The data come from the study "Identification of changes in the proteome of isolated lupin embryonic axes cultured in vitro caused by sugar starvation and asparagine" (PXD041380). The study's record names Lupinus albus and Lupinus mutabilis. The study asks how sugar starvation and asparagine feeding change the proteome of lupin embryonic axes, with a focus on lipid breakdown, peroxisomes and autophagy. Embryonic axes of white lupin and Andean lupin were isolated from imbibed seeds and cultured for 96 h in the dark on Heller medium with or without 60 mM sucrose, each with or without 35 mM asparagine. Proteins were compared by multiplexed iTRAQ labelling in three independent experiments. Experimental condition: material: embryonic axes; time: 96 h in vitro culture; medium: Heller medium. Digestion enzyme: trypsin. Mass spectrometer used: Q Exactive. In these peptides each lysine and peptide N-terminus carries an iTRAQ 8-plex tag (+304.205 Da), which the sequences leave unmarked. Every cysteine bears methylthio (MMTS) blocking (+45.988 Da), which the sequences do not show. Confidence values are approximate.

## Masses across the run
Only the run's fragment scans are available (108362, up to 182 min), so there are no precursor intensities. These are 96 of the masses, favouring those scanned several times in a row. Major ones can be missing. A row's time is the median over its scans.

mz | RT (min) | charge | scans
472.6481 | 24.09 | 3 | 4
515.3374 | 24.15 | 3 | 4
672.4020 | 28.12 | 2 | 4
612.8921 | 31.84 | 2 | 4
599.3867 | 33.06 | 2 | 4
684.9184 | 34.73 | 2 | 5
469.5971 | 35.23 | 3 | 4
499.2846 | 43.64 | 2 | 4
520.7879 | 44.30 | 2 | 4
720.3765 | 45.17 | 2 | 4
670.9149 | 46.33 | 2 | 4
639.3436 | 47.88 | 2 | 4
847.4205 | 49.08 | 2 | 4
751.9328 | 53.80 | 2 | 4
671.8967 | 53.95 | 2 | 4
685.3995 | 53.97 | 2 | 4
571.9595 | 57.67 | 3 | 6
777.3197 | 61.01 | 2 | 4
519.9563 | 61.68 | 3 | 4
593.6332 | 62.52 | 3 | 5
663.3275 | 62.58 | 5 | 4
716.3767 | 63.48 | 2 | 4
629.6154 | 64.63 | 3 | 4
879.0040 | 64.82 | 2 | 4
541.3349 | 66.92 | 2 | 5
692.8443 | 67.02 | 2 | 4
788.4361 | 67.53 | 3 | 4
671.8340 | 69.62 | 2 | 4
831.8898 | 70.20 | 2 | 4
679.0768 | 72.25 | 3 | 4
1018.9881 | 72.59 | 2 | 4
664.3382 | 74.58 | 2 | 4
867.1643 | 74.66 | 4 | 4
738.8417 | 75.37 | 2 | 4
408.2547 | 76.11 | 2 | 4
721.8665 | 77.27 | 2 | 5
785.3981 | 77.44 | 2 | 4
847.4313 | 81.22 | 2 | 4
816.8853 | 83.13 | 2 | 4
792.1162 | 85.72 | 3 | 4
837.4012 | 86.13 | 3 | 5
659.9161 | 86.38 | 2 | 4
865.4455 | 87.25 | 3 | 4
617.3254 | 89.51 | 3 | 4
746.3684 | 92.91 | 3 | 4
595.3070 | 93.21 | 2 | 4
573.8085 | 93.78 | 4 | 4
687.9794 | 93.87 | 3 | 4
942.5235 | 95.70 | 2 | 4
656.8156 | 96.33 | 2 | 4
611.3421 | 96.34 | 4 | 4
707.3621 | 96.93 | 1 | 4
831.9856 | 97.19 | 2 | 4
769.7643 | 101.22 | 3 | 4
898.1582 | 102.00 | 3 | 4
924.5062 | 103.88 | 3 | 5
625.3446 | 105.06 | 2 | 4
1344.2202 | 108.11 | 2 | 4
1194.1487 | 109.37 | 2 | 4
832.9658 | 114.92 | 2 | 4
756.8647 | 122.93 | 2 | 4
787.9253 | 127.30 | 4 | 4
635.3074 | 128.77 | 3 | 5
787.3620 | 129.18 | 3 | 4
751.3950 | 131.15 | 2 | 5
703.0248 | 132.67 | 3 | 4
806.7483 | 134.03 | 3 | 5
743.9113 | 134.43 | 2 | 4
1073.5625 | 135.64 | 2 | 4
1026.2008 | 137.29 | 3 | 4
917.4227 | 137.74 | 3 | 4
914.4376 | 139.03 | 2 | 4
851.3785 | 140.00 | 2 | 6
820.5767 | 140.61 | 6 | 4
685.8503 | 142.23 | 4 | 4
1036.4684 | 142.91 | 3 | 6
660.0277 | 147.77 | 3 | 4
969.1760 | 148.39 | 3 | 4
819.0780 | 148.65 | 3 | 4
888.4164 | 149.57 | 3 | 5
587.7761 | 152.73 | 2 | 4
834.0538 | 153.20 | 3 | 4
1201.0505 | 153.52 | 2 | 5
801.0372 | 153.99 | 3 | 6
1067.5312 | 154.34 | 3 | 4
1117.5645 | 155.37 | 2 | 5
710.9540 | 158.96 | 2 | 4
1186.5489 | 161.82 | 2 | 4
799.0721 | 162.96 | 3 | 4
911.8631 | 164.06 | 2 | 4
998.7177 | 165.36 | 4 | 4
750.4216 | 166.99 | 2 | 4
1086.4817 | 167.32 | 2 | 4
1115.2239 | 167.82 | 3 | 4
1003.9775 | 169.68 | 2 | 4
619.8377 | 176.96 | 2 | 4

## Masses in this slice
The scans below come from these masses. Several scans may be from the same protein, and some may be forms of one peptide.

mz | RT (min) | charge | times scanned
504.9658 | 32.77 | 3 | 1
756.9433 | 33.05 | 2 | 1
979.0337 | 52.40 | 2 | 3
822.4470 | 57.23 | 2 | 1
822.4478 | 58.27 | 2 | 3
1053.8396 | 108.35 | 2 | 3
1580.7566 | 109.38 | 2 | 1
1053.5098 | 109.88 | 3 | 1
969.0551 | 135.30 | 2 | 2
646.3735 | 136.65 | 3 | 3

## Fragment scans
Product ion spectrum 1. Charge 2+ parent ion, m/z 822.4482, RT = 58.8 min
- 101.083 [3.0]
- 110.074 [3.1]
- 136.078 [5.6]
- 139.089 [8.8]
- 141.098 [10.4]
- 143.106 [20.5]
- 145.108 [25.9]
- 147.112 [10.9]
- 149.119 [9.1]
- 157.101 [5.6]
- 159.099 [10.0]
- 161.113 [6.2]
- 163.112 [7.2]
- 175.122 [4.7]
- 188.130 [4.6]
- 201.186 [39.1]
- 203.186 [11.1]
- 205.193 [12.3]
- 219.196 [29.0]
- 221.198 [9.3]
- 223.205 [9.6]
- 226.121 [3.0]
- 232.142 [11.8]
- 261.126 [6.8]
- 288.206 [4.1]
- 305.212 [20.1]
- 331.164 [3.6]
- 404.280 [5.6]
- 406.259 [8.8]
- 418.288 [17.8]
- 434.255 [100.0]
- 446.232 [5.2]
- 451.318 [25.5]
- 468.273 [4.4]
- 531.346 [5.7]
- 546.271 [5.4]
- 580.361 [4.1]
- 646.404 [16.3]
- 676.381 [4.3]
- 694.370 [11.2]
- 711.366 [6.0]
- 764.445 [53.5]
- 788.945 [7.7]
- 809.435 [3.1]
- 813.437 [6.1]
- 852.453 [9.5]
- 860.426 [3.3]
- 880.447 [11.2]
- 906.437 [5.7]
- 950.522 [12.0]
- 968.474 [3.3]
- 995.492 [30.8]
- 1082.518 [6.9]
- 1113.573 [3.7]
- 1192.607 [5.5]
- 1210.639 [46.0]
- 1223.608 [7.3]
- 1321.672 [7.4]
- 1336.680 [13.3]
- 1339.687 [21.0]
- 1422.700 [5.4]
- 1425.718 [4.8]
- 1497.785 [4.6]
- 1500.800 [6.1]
Ions assigned: 451.318 y1 +K, 580.361 y2 +E, 764.445 y4 +PS, 950.522 y5 +W, 1210.639 y7 +PY, 434.255 b1 +E, 694.370 b3 +PY, 880.447 b4 +W, 406.259 a1, 852.453 a4, 813.437 prec-H2O++, 305.212 intact tag
Suggested sequence: EPYWPSEK
Confidence: 99%
Protein: Putative GDP-mannose 3,5-epimerase (Lalb_Chr02g0148811, A0A6A4R074, Lupinus albus)

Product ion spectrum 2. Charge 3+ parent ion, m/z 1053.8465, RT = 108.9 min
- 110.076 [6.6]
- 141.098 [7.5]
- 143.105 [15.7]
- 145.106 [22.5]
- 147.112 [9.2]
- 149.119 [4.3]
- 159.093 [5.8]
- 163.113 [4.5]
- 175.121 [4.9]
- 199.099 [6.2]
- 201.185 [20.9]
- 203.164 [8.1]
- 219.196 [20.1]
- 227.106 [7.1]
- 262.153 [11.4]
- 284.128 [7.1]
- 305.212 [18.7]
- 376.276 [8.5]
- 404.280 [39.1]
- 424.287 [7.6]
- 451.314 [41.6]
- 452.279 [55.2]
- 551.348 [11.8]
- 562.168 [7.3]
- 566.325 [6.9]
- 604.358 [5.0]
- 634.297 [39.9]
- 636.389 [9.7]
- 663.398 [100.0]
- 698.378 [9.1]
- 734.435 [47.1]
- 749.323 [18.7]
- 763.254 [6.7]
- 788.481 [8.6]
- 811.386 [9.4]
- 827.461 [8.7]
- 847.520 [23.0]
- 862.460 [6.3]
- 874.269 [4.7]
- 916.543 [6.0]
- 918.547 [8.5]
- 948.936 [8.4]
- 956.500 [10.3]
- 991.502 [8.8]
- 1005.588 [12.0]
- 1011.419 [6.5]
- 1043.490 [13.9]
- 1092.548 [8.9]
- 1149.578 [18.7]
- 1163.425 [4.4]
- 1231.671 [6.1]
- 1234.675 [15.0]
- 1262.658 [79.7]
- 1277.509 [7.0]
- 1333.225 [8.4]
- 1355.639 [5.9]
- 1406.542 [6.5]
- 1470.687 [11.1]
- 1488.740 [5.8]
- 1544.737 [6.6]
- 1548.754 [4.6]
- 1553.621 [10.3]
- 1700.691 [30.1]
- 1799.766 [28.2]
Ions assigned: 451.314 y1 +K, 663.398 y3 +PD, 734.435 y4 +A, 847.520 y5 +L, 918.547 y6 +A, 1005.588 y7 +S, 948.936 y15++, 452.279 b1 +F, 862.460 b5, 991.502 b6 +E, 1092.548 b7 +T, 1149.578 b8 +G, 1262.658 b9 +L, 1488.740 b11 +PE, 424.287 a1, 305.212 intact tag
Suggested sequence: FPSPEETGLPEGCENSESALAPDK selected as M+1
Confidence: 98%
Protein: Glycosyltransferase (LLUT_LOCUS13198, A0AAV1WS69, Lupinus luteus)

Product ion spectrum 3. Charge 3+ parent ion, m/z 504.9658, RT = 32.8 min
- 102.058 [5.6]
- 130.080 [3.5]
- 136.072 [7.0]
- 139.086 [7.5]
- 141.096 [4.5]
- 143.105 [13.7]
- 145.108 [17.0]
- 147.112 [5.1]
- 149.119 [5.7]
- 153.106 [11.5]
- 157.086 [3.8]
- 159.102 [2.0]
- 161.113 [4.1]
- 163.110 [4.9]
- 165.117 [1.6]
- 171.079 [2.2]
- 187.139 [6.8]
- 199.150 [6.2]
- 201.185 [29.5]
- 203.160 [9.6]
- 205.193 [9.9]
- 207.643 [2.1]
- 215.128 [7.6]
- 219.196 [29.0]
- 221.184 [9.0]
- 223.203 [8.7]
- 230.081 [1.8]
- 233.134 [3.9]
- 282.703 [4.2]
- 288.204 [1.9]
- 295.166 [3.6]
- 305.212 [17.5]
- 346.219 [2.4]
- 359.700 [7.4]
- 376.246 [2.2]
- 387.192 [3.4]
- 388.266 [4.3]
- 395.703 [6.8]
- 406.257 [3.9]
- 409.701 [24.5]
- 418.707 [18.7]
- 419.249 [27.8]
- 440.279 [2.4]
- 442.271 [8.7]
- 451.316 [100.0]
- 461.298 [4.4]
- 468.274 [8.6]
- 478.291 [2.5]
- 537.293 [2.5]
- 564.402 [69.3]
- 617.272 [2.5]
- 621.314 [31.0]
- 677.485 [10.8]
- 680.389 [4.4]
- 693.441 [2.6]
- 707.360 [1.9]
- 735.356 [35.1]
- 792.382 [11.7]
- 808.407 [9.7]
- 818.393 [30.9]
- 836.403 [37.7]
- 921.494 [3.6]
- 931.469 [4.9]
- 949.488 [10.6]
Ions assigned: 451.316 y1 +K, 564.402 y2 +I, 282.703 y2++, 677.485 y3 +L, 621.314 b3 +NSD, 735.356 b4 +N, 836.403 b5 +T, 949.488 b6 +L, 818.393 b5-H2O, 931.469 b6-H2O, 478.291 a2, 707.360 a4, 808.407 a5, 921.494 a6, 305.212 intact tag
Suggested sequence: NSDNTLIK
Confidence: 99%
Protein: Putative GDP-mannose 3,5-epimerase (Lalb_Chr02g0148811, A0A6A4R074, Lupinus albus)

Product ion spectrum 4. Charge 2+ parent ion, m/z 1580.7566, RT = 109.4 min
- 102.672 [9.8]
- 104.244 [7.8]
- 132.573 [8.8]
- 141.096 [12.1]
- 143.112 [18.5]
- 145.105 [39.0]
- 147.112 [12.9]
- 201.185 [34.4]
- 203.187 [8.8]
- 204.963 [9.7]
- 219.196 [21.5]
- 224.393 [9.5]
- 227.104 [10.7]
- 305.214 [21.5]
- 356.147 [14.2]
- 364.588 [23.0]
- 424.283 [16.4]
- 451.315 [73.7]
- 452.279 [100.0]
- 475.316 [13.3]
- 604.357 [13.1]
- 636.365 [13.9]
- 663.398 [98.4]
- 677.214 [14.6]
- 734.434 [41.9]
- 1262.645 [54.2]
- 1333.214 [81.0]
Ions assigned: 451.315 y1 +K, 663.398 y3 +PD, 734.434 y4 +A, 452.279 b1 +F, 636.365 b3 +PS, 1262.645 b9, 424.283 a1, 227.104 int(PE), 356.147 int(PEE), 305.214 intact tag
Suggested sequence: FPSPEETGLPEGCENSESALAPDK selected as M+2
Confidence: 65%
Not ruled out: FPSPEETGLPEGCEN[+0.9840]SESALAPDK selected as M+1 (25%)
A deamidated peptide is hard to tell from a heavier isotope of the unmodified one.
Protein: Glycosyltransferase (LLUT_LOCUS13198, A0AAV1WS69, Lupinus luteus)

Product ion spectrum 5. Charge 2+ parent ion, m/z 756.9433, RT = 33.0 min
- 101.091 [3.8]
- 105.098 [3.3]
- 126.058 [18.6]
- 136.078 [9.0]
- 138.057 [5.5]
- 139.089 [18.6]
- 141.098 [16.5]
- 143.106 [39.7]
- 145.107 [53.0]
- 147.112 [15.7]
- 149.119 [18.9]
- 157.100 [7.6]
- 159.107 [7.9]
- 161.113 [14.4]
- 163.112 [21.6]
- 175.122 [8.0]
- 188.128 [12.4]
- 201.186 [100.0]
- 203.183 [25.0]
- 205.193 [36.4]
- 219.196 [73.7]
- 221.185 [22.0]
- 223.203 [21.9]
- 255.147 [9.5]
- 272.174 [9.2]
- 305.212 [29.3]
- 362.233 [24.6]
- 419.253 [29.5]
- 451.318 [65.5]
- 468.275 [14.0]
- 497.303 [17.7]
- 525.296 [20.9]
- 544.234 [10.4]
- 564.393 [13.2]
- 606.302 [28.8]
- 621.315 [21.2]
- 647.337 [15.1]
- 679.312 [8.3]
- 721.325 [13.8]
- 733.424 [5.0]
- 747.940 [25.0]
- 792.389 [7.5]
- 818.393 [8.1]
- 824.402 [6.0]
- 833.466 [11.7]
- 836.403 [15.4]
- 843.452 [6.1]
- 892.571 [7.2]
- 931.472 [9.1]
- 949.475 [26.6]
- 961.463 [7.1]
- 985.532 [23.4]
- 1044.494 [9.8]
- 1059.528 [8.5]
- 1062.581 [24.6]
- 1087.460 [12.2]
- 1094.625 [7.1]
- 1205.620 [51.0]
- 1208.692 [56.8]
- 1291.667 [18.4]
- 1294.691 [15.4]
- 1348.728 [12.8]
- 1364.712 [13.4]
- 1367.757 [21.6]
Same neutral mass as scan 3, at another charge and at about the same time. Recurring here: scan 3's b3, b5, b6, y1 and y2.
Ions assigned: 451.318 y1 +K, 564.393 y2 +I, 892.571 y5 +NTL, 1094.625 y7 +SD, 419.253 b1 +N, 621.315 b3 +SD, 836.403 b5 +NT, 949.475 b6 +L, 1062.581 b7 +I, 818.393 b5-H2O, 931.472 b6-H2O, 747.940 prec-H2O++, 305.212 intact tag
Suggested sequence: NSDNTLIK
Confidence: 98%
Protein: Putative GDP-mannose 3,5-epimerase (Lalb_Chr02g0148811, A0A6A4R074, Lupinus albus)

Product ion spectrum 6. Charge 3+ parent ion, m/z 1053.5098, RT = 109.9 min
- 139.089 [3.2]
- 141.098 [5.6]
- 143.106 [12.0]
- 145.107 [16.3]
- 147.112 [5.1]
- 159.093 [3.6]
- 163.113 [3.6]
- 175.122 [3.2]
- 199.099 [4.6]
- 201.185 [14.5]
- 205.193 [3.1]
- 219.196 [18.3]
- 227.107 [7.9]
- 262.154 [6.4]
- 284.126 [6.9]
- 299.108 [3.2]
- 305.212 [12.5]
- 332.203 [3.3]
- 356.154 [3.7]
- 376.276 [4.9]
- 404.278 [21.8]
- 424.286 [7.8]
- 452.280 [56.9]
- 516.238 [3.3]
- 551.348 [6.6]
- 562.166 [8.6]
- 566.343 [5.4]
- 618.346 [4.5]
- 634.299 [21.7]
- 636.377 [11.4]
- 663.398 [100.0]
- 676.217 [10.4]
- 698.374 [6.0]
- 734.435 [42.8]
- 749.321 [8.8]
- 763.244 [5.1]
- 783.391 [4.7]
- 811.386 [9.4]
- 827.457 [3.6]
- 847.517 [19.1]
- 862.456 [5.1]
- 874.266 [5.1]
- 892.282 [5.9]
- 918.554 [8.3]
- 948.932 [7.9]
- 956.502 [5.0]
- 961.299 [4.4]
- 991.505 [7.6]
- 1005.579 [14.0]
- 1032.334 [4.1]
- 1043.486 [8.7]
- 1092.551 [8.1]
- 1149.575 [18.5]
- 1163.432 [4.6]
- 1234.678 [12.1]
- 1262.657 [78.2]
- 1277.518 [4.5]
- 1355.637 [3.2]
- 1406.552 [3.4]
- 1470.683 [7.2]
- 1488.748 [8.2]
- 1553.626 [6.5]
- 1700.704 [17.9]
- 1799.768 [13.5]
Ions assigned: 566.343 y2 +DK, 663.398 y3 +P, 332.203 y3++, 734.435 y4 +A, 847.517 y5 +L, 918.554 y6 +A, 1005.579 y7 +S, 948.932 y15++, 452.280 b1 +F, 862.456 b5, 991.505 b6 +E, 1092.551 b7 +T, 1149.575 b8 +G, 1262.657 b9 +L, 1488.748 b11 +PE, 618.346 b3-H2O, 424.286 a1, 284.126 int(PEG), 562.166 int(PEGCE), 305.212 intact tag
Suggested sequence: FPSPEETGLPEGCENSESALAPDK
Confidence: 99%
Protein: Glycosyltransferase (LLUT_LOCUS13198, A0AAV1WS69, Lupinus luteus)

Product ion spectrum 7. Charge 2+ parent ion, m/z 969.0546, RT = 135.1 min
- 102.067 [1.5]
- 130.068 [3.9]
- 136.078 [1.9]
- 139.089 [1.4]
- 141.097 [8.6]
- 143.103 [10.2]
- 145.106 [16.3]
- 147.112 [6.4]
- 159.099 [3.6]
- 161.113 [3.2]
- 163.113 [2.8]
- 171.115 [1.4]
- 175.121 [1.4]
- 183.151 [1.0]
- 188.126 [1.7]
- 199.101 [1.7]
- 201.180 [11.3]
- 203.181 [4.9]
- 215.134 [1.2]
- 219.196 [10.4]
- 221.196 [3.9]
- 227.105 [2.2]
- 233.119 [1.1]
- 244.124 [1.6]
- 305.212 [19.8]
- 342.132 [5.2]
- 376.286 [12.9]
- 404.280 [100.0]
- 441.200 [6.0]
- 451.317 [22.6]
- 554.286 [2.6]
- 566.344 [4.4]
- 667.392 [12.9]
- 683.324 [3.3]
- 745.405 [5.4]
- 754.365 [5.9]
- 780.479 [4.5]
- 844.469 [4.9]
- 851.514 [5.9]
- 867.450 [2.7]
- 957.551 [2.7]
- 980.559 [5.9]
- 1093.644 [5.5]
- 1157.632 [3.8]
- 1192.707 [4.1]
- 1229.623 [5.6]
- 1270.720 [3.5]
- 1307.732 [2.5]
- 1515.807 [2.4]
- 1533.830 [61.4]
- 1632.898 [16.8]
Ions assigned: 451.317 y1 +K, 566.344 y2 +N[+0.9840], 667.392 y3 +T, 780.479 y4 +I, 851.514 y5 +A, 980.559 y6 +E, 1093.644 y7 +I, 1533.830 y11, 404.280 b1 +V, 844.469 b5, 957.551 b6 +I, 1157.632 b8 +EA, 1270.720 b9 +I, 1515.807 y11-H2O, 376.286 a1, 441.200 int(PDDL), 683.324 int(PDDLIE), 305.212 intact tag
Suggested sequence: VPDDLIEAITN[+0.9840]K
Confidence: 99%
Protein: Cupin type-1 domain-containing protein (LLUT_LOCUS32912, A0AAV1YCV5, Lupinus luteus)

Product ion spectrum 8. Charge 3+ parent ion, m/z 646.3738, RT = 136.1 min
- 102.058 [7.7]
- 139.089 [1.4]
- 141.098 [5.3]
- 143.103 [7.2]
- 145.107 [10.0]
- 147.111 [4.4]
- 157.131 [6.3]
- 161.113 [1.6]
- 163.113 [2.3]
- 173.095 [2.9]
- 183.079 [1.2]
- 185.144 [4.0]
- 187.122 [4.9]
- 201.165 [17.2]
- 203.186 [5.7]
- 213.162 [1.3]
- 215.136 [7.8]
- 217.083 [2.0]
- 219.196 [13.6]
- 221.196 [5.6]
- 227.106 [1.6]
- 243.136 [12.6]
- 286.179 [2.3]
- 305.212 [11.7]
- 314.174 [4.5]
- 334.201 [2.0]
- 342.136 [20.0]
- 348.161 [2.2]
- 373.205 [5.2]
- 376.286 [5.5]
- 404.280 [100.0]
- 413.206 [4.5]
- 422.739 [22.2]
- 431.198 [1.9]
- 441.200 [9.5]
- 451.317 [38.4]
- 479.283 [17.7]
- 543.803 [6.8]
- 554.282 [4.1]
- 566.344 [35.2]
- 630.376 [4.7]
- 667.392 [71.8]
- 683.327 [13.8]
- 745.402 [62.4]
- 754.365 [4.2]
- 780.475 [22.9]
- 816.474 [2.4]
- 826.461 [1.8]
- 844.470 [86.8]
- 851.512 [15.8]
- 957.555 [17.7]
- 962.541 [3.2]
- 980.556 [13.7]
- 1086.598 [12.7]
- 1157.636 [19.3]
The same neutral mass as scan 7, in a different charge state. The peaks in common include that scan's b6, b8, y1, y2, y3, y4, y5 and y6.
Ions assigned: 451.317 y1 +K, 566.344 y2 +N[+0.9840], 667.392 y3 +T, 334.201 y3++, 780.475 y4 +I, 851.512 y5 +A, 980.556 y6 +E, 404.280 b1 +V, 844.470 b5, 957.555 b6 +I, 1086.598 b7 +E, 1157.636 b8 +A, 962.541 y6-H2O, 826.461 b5-H2O, 376.286 a1, 816.474 a5, 217.083 int(TN[+0.9840]), 441.200 int(PDDL), 554.282 int(PDDLI), 683.327 int(PDDLIE), 305.212 intact tag
Suggested sequence: VPDDLIEAITN[+0.9840]K
Confidence: 99%
Protein: Cupin type-1 domain-containing protein (LLUT_LOCUS32912, A0AAV1YCV5, Lupinus luteus)

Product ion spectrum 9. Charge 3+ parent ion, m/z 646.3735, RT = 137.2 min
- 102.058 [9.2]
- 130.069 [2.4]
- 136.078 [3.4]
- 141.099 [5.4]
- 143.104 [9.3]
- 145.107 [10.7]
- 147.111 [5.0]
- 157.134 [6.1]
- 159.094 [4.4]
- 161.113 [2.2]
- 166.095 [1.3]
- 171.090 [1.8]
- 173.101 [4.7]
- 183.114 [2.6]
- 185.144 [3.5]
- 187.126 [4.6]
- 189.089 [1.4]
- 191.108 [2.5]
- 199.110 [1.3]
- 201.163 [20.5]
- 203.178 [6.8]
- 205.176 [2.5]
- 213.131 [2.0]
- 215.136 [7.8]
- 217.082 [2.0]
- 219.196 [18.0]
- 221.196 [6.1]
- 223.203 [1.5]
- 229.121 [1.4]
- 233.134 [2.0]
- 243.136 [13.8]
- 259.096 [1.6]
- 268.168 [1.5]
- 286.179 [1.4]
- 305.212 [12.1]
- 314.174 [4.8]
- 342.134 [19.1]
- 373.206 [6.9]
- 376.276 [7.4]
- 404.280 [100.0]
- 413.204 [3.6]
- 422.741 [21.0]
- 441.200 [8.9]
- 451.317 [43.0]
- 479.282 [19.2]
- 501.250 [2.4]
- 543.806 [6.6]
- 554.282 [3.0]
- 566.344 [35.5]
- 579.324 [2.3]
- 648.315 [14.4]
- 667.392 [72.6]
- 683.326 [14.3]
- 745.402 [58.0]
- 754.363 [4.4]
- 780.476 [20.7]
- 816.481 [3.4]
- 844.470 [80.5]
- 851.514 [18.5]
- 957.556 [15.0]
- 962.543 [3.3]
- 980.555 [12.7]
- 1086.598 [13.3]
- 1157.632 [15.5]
Same precursor as scan 8. Recurring here: that scan's b7, b8, y1, y2, y3, y4, y5 and y6.
Ions assigned: 451.317 y1 +K, 566.344 y2 +N[+0.9840], 667.392 y3 +T, 780.476 y4 +I, 851.514 y5 +A, 980.555 y6 +E, 404.280 b1 +V, 844.470 b5, 957.556 b6 +I, 1086.598 b7 +E, 1157.632 b8 +A, 962.543 y6-H2O, 816.481 a5, 217.082 int(TN[+0.9840]), 441.200 int(PDDL), 554.282 int(PDDLI), 683.326 int(PDDLIE), 305.212 intact tag
Suggested sequence: VPDDLIEAITN[+0.9840]K
Confidence: 99%
Protein: Cupin type-1 domain-containing protein (LLUT_LOCUS32912, A0AAV1YCV5, Lupinus luteus)

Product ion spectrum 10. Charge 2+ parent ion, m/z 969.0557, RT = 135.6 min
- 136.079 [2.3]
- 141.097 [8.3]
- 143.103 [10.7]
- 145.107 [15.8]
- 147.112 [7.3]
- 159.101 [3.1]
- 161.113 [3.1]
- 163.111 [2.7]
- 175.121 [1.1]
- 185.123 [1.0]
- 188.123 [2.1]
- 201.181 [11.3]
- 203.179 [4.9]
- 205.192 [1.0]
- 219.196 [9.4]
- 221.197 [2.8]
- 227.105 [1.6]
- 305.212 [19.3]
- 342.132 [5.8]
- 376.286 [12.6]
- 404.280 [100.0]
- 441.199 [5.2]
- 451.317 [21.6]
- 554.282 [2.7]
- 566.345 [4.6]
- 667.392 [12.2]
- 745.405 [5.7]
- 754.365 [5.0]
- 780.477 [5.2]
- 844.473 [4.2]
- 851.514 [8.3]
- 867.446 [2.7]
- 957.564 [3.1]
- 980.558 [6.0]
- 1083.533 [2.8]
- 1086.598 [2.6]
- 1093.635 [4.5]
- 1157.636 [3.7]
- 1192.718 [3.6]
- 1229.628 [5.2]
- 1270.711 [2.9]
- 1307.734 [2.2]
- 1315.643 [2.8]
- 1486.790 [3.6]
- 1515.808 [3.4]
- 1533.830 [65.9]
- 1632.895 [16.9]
The same neutral mass as scan 9, at another charge, but 2 min earlier. Recurring here: scan 9's b7, b8, y1, y2, y3, y4, y5 and y6.
Ions assigned: 451.317 y1 +K, 566.345 y2 +N[+0.9840], 667.392 y3 +T, 780.477 y4 +I, 851.514 y5 +A, 980.558 y6 +E, 1093.635 y7 +I, 1533.830 y11, 404.280 b1 +V, 844.473 b5, 957.564 b6 +I, 1086.598 b7 +E, 1157.636 b8 +A, 1270.711 b9 +I, 1486.790 b11 +TN[+0.9840], 1515.808 y11-H2O, 376.286 a1, 441.199 int(PDDL), 554.282 int(PDDLI), 305.212 intact tag
Suggested sequence: VPDDLIEAITN[+0.9840]K
Confidence: 99%
Protein: Cupin type-1 domain-containing protein (LLUT_LOCUS32912, A0AAV1YCV5, Lupinus luteus)

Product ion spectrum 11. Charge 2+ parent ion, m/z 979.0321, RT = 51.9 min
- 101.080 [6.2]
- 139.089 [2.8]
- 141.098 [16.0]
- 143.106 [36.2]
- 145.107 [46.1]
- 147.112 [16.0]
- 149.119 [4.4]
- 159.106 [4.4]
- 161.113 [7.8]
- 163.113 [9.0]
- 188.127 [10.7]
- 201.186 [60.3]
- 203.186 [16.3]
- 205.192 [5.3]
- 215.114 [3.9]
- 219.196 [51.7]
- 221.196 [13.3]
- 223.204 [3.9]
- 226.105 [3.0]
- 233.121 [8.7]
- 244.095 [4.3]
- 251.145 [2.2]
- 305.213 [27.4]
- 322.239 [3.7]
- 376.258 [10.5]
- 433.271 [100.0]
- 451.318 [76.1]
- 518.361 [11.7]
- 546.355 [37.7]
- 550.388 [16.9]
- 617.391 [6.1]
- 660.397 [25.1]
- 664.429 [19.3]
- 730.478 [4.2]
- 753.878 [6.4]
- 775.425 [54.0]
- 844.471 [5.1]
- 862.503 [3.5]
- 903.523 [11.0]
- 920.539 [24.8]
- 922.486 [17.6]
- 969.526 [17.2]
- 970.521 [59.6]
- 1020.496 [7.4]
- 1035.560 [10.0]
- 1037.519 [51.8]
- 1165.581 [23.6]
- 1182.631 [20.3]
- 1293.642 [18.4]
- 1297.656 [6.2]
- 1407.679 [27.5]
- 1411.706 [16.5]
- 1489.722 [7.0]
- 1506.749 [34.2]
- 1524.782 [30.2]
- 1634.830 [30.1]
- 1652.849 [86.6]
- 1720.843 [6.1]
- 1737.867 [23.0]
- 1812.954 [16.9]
Ions assigned: -
Suggested sequence: unassigned

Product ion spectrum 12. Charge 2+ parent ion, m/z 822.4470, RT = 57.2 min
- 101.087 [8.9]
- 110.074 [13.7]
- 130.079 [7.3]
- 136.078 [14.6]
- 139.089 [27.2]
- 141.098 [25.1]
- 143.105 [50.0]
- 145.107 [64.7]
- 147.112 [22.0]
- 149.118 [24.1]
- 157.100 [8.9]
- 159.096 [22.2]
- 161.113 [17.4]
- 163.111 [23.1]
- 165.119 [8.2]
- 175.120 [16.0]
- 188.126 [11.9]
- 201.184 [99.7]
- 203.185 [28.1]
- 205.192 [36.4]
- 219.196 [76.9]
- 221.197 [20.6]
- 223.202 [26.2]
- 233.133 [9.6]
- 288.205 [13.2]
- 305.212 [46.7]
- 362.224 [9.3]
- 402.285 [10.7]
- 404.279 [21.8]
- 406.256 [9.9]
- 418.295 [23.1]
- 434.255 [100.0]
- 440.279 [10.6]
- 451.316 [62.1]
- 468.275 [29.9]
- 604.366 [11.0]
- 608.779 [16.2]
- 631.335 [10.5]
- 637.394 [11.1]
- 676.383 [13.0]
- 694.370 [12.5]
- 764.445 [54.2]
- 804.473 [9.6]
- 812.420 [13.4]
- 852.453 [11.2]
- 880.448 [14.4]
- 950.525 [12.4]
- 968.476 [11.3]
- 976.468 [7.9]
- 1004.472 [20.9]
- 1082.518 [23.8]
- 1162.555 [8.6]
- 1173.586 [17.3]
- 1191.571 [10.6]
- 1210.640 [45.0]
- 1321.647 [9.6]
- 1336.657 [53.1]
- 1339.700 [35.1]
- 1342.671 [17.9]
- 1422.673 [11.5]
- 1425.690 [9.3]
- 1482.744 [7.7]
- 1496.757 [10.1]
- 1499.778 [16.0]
The same precursor as scan 1, but 2 min earlier. The peaks in common include scan 1's b1, b3, b4, y1, y4, y5 and y7.
Ions assigned: 451.316 y1 +K, 764.445 y4 +PSE, 950.525 y5 +W, 1210.640 y7 +PY, 434.255 b1 +E, 694.370 b3 +PY, 880.448 b4 +W, 406.256 a1, 852.453 a4, 305.212 intact tag
Suggested sequence: EPYWPSEK
Confidence: 90%
Protein: Putative GDP-mannose 3,5-epimerase (Lalb_Chr02g0148811, A0A6A4R074, Lupinus albus)

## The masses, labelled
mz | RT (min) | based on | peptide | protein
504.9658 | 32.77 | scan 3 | NSDNTLIK | Putative GDP-mannose 3,5-epimerase (A0A6A4R074)
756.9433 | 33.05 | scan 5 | NSDNTLIK | Putative GDP-mannose 3,5-epimerase (A0A6A4R074)
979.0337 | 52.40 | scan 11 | unknown | -
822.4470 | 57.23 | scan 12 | EPYWPSEK | Putative GDP-mannose 3,5-epimerase (A0A6A4R074)
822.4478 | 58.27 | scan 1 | EPYWPSEK | Putative GDP-mannose 3,5-epimerase (A0A6A4R074)
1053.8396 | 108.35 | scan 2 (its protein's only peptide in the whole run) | FPSPEETGLPEGCENSESALAPDK selected as M+1 | Glycosyltransferase (A0AAV1WS69) (rests on one peptide)
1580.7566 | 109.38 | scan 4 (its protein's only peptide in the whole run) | FPSPEETGLPEGCENSESALAPDK selected as M+2 (uncertain) | Glycosyltransferase (A0AAV1WS69) (rests on one peptide)
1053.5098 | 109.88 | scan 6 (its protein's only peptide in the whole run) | FPSPEETGLPEGCENSESALAPDK | Glycosyltransferase (A0AAV1WS69) (rests on one peptide)
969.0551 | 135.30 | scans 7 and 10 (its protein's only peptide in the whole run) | VPDDLIEAITN[+0.9840]K | Cupin type-1 domain-containing protein (A0AAV1YCV5) (rests on one peptide)
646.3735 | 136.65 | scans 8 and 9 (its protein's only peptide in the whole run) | VPDDLIEAITN[+0.9840]K | Cupin type-1 domain-containing protein (A0AAV1YCV5) (rests on one peptide)

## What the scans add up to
- Scans 1, 3, 5 and 12: 2 peptides of Putative GDP-mannose 3,5-epimerase (Lalb_Chr02g0148811, A0A6A4R074, Lupinus albus). These scans cover residues 20-27 and 306-313 of its 376 residues.